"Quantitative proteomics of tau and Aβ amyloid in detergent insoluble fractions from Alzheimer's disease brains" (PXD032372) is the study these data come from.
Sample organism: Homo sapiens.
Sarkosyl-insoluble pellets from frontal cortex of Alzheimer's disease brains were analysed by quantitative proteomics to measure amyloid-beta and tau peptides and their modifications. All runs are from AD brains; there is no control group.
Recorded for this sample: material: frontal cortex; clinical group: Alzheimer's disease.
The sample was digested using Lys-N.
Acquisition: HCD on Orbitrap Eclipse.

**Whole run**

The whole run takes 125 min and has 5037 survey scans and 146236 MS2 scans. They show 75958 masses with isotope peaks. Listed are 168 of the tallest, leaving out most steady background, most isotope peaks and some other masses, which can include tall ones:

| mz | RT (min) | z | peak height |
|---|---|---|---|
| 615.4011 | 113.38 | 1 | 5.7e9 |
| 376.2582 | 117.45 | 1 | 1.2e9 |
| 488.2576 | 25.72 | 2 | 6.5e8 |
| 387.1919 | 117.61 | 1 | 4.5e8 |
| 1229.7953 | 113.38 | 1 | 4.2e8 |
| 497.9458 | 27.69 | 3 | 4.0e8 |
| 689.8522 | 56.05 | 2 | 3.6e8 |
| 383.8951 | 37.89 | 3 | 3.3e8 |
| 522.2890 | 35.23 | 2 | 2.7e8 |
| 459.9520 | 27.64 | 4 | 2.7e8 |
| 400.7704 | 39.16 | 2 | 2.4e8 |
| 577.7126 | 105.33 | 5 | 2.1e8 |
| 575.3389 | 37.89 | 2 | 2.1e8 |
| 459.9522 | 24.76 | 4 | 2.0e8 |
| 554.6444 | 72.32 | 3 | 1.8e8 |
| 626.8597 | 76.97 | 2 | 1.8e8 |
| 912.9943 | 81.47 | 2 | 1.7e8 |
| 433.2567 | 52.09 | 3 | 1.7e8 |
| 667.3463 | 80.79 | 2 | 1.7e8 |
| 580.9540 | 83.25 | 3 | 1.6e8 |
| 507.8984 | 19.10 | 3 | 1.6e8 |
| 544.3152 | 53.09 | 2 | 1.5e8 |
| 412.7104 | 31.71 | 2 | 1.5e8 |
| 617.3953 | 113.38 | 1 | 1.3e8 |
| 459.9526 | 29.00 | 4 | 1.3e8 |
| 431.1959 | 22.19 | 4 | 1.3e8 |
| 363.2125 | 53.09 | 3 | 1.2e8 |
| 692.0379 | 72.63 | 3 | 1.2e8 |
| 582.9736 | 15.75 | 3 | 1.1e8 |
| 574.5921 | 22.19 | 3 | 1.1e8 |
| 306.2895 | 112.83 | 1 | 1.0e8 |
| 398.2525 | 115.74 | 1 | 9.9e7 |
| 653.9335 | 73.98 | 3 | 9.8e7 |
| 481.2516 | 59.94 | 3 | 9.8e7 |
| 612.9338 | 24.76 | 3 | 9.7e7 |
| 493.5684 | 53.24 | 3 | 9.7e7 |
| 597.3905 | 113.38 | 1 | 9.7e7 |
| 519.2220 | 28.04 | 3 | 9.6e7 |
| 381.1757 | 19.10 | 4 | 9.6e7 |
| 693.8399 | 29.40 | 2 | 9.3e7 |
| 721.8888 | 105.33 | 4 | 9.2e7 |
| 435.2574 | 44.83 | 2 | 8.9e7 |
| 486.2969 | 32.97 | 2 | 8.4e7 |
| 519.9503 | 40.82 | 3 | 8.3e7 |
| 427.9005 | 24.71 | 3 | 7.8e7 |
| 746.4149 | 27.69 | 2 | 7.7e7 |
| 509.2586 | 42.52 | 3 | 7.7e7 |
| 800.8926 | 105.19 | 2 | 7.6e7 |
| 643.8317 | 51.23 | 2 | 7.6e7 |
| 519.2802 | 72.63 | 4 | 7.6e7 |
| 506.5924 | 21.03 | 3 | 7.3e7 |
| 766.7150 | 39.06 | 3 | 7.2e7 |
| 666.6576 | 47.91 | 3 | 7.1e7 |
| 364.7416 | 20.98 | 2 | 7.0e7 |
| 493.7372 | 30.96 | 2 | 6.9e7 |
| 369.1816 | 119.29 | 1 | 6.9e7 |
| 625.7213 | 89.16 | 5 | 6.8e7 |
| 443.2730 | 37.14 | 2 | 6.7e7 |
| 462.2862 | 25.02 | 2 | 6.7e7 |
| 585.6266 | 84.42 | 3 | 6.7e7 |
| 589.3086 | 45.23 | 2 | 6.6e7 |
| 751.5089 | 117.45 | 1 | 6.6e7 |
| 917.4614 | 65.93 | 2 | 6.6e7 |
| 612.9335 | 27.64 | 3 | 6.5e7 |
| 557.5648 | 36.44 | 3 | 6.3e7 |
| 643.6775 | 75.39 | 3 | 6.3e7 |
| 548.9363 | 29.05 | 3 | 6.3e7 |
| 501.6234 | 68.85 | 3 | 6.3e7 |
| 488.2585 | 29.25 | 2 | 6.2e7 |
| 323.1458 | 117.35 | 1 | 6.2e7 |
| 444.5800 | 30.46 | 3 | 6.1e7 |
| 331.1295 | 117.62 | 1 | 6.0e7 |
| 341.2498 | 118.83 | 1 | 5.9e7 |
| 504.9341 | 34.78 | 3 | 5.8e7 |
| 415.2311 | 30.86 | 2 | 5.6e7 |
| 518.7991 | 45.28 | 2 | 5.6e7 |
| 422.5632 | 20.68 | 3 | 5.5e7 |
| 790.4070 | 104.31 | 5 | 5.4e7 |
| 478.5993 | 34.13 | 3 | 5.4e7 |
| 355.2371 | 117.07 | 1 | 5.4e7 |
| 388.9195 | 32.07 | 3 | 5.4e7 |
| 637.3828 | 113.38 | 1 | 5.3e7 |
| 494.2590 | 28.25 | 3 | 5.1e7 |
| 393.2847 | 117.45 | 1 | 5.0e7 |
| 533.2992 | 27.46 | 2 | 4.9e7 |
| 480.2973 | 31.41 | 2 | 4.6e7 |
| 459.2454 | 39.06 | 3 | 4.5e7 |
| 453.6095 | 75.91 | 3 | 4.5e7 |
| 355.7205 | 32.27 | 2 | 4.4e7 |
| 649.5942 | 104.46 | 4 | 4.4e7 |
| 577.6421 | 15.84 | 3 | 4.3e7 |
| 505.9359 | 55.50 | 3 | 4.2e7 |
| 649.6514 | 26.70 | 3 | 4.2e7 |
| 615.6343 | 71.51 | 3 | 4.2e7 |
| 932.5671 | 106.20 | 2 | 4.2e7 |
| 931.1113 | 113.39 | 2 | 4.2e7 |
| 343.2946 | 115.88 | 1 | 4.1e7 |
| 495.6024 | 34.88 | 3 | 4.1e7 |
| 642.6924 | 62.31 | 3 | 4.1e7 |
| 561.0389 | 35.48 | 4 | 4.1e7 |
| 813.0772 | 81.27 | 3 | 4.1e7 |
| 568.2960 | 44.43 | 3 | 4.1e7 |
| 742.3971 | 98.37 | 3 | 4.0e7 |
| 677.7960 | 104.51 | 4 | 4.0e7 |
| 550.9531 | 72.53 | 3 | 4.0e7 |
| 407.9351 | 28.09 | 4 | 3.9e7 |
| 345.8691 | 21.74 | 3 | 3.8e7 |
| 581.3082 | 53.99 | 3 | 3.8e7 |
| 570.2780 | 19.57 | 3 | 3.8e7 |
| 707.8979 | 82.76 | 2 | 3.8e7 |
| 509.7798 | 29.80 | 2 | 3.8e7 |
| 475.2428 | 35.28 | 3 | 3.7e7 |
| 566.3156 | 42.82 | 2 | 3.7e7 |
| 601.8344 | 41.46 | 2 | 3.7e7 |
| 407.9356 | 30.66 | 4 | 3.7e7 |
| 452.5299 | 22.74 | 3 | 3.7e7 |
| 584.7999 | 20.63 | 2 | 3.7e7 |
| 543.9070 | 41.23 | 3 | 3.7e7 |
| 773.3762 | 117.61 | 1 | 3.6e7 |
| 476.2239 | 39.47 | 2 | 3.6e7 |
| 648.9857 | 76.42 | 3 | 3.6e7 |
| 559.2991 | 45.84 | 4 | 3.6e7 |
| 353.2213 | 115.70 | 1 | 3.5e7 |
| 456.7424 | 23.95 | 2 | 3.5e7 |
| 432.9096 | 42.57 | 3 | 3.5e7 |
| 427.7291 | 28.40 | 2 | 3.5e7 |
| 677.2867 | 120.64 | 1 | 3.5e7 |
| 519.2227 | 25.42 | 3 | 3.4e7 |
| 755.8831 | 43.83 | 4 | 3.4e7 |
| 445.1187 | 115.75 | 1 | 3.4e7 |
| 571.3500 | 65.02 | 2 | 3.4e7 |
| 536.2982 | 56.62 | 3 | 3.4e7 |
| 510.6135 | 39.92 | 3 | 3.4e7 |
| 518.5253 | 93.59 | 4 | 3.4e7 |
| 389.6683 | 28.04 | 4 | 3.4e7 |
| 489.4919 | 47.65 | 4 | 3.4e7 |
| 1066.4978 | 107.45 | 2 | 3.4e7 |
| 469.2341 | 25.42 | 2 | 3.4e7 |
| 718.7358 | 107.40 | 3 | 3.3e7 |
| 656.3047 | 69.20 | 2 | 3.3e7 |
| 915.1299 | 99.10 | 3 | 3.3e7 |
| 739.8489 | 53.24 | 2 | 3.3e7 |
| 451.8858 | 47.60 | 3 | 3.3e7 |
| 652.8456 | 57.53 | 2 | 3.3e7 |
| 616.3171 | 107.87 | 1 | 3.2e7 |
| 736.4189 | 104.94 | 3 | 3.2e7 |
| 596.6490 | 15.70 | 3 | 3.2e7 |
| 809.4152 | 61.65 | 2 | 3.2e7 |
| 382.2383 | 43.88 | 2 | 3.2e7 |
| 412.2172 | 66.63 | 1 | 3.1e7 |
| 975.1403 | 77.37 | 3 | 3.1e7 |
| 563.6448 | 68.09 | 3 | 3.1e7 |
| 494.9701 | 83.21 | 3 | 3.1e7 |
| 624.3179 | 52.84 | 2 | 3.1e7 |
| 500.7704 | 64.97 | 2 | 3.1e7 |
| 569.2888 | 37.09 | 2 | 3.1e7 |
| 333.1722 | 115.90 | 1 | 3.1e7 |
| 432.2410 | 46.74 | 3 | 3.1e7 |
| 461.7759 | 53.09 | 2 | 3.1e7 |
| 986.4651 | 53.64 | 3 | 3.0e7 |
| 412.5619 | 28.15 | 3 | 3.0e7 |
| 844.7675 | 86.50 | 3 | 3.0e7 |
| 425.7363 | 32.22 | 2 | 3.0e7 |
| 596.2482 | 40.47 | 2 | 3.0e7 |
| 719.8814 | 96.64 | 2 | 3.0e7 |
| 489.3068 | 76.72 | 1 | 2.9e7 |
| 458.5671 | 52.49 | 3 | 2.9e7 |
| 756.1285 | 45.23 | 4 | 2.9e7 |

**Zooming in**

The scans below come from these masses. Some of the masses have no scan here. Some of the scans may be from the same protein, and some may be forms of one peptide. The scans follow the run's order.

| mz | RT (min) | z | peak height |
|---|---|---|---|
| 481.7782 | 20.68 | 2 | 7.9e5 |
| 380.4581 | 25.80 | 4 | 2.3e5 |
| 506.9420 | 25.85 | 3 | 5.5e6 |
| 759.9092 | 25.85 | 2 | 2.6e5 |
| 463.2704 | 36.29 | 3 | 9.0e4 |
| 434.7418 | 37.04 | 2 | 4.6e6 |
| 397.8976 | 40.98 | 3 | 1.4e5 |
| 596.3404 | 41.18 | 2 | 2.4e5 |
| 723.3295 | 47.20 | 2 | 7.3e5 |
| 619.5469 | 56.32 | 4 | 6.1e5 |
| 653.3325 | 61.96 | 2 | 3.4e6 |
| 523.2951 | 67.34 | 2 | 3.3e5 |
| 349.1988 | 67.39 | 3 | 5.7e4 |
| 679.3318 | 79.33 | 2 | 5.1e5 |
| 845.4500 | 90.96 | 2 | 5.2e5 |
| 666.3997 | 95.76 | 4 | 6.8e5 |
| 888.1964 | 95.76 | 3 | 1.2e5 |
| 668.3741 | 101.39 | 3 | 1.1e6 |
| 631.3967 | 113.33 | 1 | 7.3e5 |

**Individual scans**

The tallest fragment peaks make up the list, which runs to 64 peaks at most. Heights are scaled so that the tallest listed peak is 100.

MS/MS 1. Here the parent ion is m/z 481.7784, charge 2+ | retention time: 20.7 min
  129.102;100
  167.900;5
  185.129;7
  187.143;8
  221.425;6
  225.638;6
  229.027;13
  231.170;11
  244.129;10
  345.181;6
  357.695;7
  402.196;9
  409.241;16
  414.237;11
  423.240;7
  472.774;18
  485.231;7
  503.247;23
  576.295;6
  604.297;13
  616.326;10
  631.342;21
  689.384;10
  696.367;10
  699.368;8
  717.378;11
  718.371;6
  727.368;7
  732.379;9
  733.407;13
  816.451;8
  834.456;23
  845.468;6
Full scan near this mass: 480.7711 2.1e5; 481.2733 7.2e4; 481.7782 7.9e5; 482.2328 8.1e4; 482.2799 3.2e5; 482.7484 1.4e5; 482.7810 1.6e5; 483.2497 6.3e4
Likeliest peptide: KTGTDKTLV
Confidence: 99%
Source protein: Coactosin-like protein (COTL1, Q14019)
Assigned peaks: 503.247 b5 | 834.456 y8 | 631.342 b6 | 472.774 parent-H2O 2+ | 733.407 y7 | 231.170 y2 | 414.237 b8-H2O 2+ | 732.379 b7 | 402.196 internal-GTDK | 816.451 y8-H2O | 423.240 b8 2+ | 485.231 b5-H2O | 357.695 b7-H2O 2+ | 845.468 b8

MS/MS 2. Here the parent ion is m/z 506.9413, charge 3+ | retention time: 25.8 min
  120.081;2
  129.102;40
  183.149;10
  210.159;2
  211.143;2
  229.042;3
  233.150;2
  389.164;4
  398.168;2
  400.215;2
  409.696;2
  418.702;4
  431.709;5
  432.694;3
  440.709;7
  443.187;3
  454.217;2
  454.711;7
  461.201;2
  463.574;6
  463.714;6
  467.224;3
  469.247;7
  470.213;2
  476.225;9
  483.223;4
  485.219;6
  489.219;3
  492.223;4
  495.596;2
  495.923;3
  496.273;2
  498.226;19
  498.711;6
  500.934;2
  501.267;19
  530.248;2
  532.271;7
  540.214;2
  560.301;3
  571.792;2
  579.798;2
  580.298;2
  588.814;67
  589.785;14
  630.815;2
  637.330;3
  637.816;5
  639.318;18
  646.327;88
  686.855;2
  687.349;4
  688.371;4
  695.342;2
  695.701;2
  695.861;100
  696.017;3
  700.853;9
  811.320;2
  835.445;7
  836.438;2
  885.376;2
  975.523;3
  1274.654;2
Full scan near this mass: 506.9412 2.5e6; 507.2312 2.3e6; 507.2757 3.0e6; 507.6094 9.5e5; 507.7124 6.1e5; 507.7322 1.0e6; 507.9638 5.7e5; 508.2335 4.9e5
Likeliest peptide: KVDGQRFGQNRTI
Confidence: 99%
Source protein: CB1 cannabinoid receptor-interacting protein 1 (CNRIP1, Q96F85)
Assigned peaks: 695.861 y12 2+ | 646.327 y11 2+ | 588.814 y10 2+ | 501.267 parent-NH3 3+ | 835.445 y7 | 637.816 y11-NH3 2+ | 687.349 y12-NH3 2+ | 688.371 y6 | 560.301 y9 2+ | 211.143 b2-NH3 | 500.934 parent-H2O 3+ | 233.150 y2 | 580.298 y10-NH3 2+ | 686.855 y12-H2O 2+ | 210.159 b2-H2O | 120.081 imm(F) | 400.215 b4 | 496.273 y8 2+

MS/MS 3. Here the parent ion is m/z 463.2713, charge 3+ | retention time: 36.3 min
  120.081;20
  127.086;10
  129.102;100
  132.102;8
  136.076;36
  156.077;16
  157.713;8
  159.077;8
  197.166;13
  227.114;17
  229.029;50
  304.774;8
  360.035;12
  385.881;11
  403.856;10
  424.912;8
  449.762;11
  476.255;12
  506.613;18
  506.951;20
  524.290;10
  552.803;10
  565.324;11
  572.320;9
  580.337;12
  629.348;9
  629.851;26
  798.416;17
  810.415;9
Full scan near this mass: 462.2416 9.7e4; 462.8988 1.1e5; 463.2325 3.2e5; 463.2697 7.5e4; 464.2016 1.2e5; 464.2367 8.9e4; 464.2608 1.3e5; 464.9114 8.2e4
Likeliest peptide: no confident match

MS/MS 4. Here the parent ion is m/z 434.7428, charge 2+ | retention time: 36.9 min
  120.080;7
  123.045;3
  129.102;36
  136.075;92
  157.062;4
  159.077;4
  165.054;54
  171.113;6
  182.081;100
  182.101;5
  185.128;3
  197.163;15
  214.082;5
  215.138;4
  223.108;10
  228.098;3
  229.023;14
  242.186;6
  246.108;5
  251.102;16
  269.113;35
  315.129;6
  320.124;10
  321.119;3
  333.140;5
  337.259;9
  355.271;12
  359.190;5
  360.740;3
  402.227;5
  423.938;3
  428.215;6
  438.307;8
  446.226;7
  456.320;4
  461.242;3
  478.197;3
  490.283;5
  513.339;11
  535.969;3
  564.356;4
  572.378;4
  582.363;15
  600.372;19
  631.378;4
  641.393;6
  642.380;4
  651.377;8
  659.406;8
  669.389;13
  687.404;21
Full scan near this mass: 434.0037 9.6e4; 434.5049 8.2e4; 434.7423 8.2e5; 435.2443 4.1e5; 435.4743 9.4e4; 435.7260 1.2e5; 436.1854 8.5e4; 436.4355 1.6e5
Likeliest peptide: KLLTGSSY
Confidence: 99%
Source protein: CB1 cannabinoid receptor-interacting protein 1 (CNRIP1, Q96F85)
Assigned peaks: 182.081 y1 | 136.075 imm(Y) | 269.113 y2 | 687.404 b7 | 600.372 b6 | 251.102 y2-H2O | 582.363 b6-H2O | 669.389 b7-H2O | 355.271 b3 | 513.339 b5 | 337.259 b3-H2O | 659.406 a7 | 438.307 b4-H2O | 242.186 b2 | 333.140 internal-TGSS | 246.108 internal-TGS | 359.190 internal-LTGS | 456.320 b4 | 572.378 a6 | 159.077 internal-TG | 215.138 internal-LT | 228.098 internal-TGS-H2O

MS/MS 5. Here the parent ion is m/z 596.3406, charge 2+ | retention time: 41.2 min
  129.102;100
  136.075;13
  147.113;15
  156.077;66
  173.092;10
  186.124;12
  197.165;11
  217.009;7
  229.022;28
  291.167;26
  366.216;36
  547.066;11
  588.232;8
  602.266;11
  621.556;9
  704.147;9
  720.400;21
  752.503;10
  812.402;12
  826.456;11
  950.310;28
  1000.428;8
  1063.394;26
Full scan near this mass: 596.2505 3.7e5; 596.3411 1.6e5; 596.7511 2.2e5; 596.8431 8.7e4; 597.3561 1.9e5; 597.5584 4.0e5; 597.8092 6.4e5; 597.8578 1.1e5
Likeliest peptide: KLTEPASVPIH
Confidence: 90%
Source protein: Rab3 GTPase-activating protein catalytic subunit (RAB3GAP1, Q15042)
Assigned peaks: 156.077 y1 | 366.216 y3 | 720.400 y7 | 826.456 b8

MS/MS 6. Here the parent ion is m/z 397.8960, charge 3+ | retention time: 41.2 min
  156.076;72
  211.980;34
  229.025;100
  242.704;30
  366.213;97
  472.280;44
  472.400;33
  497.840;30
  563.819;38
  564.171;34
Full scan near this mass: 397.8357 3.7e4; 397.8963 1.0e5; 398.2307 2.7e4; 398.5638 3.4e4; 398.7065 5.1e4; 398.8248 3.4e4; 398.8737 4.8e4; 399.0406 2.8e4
Likeliest peptide: KLTEPASVPIH
Confidence: 90%
Source protein: Rab3 GTPase-activating protein catalytic subunit (RAB3GAP1, Q15042)
Assigned peaks: 366.213 y3 | 156.076 y1 | 472.280 b4

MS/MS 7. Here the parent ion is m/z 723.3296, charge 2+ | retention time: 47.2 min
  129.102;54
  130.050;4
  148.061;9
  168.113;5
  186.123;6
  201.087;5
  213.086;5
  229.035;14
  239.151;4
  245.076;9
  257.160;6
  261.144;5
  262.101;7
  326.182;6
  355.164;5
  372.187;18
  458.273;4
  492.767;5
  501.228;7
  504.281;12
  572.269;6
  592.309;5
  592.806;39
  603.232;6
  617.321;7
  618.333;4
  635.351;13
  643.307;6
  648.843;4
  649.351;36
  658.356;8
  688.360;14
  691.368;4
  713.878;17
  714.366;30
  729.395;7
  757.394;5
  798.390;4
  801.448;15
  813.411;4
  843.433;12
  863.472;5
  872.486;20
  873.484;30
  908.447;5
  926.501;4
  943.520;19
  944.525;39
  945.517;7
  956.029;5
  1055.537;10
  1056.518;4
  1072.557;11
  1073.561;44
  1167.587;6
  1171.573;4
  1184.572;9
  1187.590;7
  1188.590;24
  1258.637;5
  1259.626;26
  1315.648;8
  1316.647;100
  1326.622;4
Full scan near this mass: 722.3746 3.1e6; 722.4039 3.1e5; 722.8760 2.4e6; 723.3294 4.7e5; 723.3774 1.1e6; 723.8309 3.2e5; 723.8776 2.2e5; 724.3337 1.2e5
Likeliest peptide: KIFDPQNPDENE
Confidence: 90%
Source protein: Crk-like protein (CRKL, P46109)
Assigned peaks: 843.433 b7 | 504.281 b4 | 148.061 y1 | 245.076 y2-NH3 | 1184.572 b10 | 262.101 y2 | 729.395 b6 | 603.232 y5 | 130.050 y1-H2O

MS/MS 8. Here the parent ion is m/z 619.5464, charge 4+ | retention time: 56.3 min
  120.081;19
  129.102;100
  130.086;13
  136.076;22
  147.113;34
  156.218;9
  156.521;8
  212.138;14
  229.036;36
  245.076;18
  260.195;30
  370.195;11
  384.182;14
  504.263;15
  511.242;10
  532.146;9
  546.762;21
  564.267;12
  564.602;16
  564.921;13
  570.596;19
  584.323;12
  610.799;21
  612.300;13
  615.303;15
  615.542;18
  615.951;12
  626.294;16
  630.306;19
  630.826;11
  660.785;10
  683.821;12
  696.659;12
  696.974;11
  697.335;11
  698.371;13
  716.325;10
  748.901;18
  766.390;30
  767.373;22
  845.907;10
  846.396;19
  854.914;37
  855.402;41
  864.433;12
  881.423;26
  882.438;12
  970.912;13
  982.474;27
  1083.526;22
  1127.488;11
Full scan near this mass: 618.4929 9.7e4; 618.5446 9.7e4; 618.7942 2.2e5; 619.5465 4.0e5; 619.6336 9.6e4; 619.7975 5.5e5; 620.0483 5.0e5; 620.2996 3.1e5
Likeliest peptide: KEN[Deamidated]GVTHPIDYHTTDYVDEIK
Confidence: 90%
Source protein: Synaptic vesicle membrane protein VAT-1 homolog (VAT1, Q99536)
Assigned peaks: 129.102 y1-H2O | 855.402 b15 2+ | 854.914 y14 2+ | 147.113 y1 | 766.390 y6 | 260.195 y2 | 982.474 y8 | 881.423 y7 | 767.373 b7 | 136.076 imm(Y) | 1083.526 y9 | 610.799 y10 2+ | 546.762 b10 2+ | 846.396 b8-H2O | 630.306 b6 | 570.596 b15 3+ | 245.076 internal-EN[Deamidated] | 626.294 internal-PIDYH | 504.263 y4 | 384.182 b7 2+ | 130.086 y1-NH3 | 612.300 b6-H2O | 615.951 y15 3+ | 864.433 b8 | 683.821 y11-NH3 2+ | 845.907 y14-H2O 2+ | 511.242 b5-H2O

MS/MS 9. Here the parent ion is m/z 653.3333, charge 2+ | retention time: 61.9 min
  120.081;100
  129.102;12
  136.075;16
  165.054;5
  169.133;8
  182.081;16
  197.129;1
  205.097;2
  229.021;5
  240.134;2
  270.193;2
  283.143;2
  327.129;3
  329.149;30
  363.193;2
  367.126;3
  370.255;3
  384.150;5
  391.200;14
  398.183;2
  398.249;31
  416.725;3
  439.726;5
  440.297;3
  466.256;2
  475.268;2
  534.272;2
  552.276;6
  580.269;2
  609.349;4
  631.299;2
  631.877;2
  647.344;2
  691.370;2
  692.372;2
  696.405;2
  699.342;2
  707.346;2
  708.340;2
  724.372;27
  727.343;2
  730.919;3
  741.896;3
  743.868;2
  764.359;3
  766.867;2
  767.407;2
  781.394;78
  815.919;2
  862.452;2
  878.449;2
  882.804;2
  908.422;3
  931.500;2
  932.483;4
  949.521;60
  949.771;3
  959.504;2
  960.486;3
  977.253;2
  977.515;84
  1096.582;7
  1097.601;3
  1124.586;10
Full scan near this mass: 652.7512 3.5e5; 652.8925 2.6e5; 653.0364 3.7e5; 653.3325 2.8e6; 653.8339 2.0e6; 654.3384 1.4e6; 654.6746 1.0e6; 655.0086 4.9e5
Likeliest peptide: RIQPNDGPVFY
Confidence: 99%
Source protein: CB1 cannabinoid receptor-interacting protein 1 (CNRIP1, Q96F85)
Assigned peaks: 120.081 imm(F) | 977.515 b9 | 781.394 b7 | 949.521 a9 | 398.249 b3 | 329.149 y2 | 724.372 b6 | 182.081 y1 | 136.075 imm(Y) | 391.200 b7 2+ | 1124.586 b10 | 169.133 internal-PV-CO | 1096.582 a10 | 384.150 internal-PNDG | 439.726 b8 2+ | 609.349 b5 | 960.486 b9-NH3 | 370.255 a3 | 908.422 y8 | 327.129 internal-PND | 764.359 b7-NH3 | 707.346 b6-NH3 | 270.193 b2 | 959.504 b9-H2O | 580.269 internal-PNDGPV | 878.449 b8 | 197.129 internal-PV

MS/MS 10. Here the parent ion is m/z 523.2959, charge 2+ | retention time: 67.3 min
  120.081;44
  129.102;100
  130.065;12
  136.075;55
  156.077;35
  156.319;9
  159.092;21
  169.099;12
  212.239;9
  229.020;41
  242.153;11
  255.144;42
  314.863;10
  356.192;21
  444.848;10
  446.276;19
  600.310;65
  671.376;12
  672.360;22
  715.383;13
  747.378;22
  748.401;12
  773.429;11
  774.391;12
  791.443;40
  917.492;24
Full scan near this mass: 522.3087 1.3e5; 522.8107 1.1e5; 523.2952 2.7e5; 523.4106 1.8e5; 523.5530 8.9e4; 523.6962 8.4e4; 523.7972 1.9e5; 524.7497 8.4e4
Likeliest peptide: KGLFPFTHV
Confidence: 99%
Source protein: Crk-like protein (CRKL, P46109)
Assigned peaks: 600.310 y5 | 120.081 imm(F) | 255.144 y2 | 791.443 b7 | 917.492 y8 | 747.378 y6 | 356.192 y3 | 446.276 b4 | 169.099 b2-NH3 | 773.429 b7-H2O

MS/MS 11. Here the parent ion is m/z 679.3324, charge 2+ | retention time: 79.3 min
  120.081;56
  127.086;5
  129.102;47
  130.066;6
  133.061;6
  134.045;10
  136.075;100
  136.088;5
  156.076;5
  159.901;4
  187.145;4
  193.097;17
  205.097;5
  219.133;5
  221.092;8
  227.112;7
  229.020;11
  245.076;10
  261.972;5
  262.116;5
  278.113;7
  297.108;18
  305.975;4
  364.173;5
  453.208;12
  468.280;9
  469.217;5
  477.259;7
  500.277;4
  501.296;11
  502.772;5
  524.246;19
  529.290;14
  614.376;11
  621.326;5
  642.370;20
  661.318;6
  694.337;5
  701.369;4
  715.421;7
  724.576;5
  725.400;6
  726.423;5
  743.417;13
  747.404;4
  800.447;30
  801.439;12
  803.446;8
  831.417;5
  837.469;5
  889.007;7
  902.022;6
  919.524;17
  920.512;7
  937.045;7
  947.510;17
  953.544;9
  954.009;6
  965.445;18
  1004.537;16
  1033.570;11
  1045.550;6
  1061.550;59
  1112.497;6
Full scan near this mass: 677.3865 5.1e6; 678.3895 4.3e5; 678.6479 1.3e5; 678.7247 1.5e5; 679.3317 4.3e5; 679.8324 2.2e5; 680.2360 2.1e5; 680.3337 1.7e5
Likeliest peptide: RC[Carbamidomethyl]LVLTGFGGYD
Confidence: 99%
Source protein: Synaptic vesicle membrane protein VAT-1 homolog (VAT1, Q99536)
Assigned peaks: 136.075 imm(Y) | 1061.550 b10 | 120.081 imm(F) | 800.447 b7 | 642.370 b5 | 297.108 y2 | 193.097 internal-GY-CO | 947.510 b8 | 1004.537 b9 | 529.290 b4 | 743.417 b6 | 614.376 a5 | 501.296 a4 | 134.045 y1 | 221.092 internal-GY | 278.113 internal-GGY | 725.400 b6-H2O | 205.097 internal-GF | 262.116 internal-GFG | 502.772 b9 2+

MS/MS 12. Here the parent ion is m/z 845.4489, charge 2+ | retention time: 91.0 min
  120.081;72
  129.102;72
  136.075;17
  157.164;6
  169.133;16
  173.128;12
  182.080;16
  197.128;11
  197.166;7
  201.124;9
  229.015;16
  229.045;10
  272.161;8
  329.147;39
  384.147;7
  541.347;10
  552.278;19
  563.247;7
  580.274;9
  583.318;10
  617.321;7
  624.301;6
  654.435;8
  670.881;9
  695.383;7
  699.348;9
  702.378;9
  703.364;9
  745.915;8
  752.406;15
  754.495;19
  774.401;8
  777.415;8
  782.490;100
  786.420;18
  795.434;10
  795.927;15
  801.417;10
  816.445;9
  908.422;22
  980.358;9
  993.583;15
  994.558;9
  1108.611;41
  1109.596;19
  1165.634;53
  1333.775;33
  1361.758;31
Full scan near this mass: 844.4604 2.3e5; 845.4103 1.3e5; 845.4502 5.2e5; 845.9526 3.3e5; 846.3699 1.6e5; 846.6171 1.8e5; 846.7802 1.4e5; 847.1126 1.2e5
Relative to scan 9, this peptide measures about 384.23 Da heavier. Recurring here: that scan's y1, y2 and y8. Moved by the same mass: that scan's b2 to 654.435 (b6 here), b3 to 782.490 (b7 here), b5 to 993.583 (b9 here), b6 to 1108.611 (b10 here), b7 to 1165.634 (b11 here).
Likeliest peptide: SIALRIQPNDGPVFY
Confidence: 99%
Source protein: CB1 cannabinoid receptor-interacting protein 1 (CNRIP1, Q96F85)
Assigned peaks: 782.490 b7 | 120.081 imm(F) | 1165.634 b11 | 1108.611 b10 | 329.147 y2 | 1361.758 b13 | 908.422 y8 | 754.495 a7 | 136.075 imm(Y) | 182.080 y1 | 169.133 internal-PV-CO | 993.583 b9 | 173.128 a2 | 197.128 internal-PV | 583.318 b11 2+ | 541.347 b5 | 580.274 internal-PNDGPV | 201.124 b2 | 654.435 b6 | 272.161 b3 | 745.915 b14-H2O 2+

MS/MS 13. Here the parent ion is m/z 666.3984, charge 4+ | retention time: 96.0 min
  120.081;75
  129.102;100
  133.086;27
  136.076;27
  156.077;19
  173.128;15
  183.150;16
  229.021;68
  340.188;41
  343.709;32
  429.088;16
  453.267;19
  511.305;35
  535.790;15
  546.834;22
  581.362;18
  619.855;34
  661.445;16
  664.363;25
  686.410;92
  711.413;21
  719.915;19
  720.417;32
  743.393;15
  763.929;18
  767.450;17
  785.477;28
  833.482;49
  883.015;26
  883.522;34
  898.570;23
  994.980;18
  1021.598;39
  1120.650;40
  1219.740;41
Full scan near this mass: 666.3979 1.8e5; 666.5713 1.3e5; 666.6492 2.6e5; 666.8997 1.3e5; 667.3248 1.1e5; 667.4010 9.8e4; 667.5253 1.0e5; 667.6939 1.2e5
Likeliest peptide: KIKPSTLQVENISIGGVLVPLELKS
Confidence: 90%
Source protein: CB1 cannabinoid receptor-interacting protein 1 (CNRIP1, Q96F85)
Assigned peaks: 686.410 y6 | 833.482 b16 2+ | 340.188 internal-PLE | 883.522 b17 2+ isotope | 619.855 b11 2+ | 343.709 y6 2+ | 720.417 b13 2+ isotope | 785.477 y7 | 883.015 b17 2+ | 898.570 y8 | 711.413 b13-NH3 2+ | 719.915 b13 2+ | 767.450 b14-H2O 2+

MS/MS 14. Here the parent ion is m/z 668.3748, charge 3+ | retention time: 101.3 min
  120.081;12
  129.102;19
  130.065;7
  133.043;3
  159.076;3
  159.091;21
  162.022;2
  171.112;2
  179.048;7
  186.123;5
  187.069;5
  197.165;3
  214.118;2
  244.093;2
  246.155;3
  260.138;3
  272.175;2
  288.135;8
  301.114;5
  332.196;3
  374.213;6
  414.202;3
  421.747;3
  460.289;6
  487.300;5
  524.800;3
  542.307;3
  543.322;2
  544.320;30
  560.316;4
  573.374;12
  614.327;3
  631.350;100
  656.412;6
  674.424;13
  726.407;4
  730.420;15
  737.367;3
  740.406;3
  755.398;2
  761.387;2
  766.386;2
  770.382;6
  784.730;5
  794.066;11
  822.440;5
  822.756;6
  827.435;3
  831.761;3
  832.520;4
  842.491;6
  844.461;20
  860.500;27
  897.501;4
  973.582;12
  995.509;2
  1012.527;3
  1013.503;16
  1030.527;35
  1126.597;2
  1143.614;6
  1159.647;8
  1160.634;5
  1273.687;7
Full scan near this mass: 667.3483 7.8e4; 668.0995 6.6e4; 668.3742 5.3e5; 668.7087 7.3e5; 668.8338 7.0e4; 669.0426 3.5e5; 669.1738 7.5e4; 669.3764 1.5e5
Likeliest peptide: KFALITWIGENVSGLQRA
Confidence: 99%
Source protein: Coactosin-like protein (COTL1, Q14019)
Assigned peaks: 631.350 y6 | 1030.527 y10 | 544.320 y5 | 860.500 b7 | 159.091 imm(W) | 844.461 y8 | 1013.503 y10-NH3 | 730.420 y7 | 674.424 b6 | 573.374 b5 | 973.582 b8 | 120.081 imm(F) | 1159.647 b10 | 288.135 internal-TW | 1273.687 b11 | 460.289 b4 | 374.213 y3 | 656.412 b6-H2O | 1143.614 y11 | 842.491 b7-H2O | 186.123 internal-NV-CO | 187.069 internal-GE | 301.114 internal-GEN | 487.300 y4 | 827.435 y8-NH3 | 614.327 y6-NH3 | 332.196 internal-FAL | 1012.527 y10-H2O | 159.076 internal-GE-CO | 246.155 y2 | 260.138 internal-TW-CO | 421.747 b7-H2O 2+ | 214.118 internal-NV | 244.093 internal-EN | 171.112 internal-IG

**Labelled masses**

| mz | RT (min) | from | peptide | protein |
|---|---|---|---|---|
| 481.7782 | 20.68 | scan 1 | KTGTDKTLV | COTL1 |
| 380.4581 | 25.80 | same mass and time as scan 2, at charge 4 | KVDGQRFGQNRTI | CNRIP1 |
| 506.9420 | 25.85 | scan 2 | KVDGQRFGQNRTI | CNRIP1 |
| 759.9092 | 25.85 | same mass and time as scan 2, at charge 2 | KVDGQRFGQNRTI | CNRIP1 |
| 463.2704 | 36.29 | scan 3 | not assigned | - |
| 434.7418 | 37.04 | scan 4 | KLLTGSSY | CNRIP1 |
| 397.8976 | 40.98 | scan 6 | KLTEPASVPIH | RAB3GAP1 |
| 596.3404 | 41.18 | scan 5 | KLTEPASVPIH | RAB3GAP1 |
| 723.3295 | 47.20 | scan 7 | KIFDPQNPDENE | CRKL |
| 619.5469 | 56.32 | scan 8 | KEN[Deamidated]GVTHPIDYHTTDYVDEIK | VAT1 |
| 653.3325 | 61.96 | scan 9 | RIQPNDGPVFY | CNRIP1 |
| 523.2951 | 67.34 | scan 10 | KGLFPFTHV | CRKL |
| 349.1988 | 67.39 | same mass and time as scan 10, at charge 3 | KGLFPFTHV | CRKL |
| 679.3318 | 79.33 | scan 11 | RC[Carbamidomethyl]LVLTGFGGYD | VAT1 |
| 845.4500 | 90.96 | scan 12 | SIALRIQPNDGPVFY | CNRIP1 |
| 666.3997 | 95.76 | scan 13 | KIKPSTLQVENISIGGVLVPLELKS | CNRIP1 |
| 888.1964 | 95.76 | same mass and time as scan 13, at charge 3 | KIKPSTLQVENISIGGVLVPLELKS | CNRIP1 |
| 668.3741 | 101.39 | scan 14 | KFALITWIGENVSGLQRA | COTL1 |
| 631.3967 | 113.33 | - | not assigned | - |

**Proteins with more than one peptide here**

- Scans 1 and 14: 2 peptides of Coactosin-like protein (COTL1, Q14019). These scans cover residues 75-101 of its 142 residues.
- Scans 2, 4, 9, 12 and 13: 5 peptides of CB1 cannabinoid receptor-interacting protein 1 (CNRIP1, Q96F85). These scans cover residues 11-46 and 51-75 of its 164 residues.
- Scans 7 and 10: 2 peptides of Crk-like protein (CRKL, P46109). These scans cover residues 283-303 of its 303 residues.
- Scans 8 and 11: 2 peptides of Synaptic vesicle membrane protein VAT-1 homolog (VAT1, Q99536). These scans cover residues 49-60 and 230-250 of its 393 residues.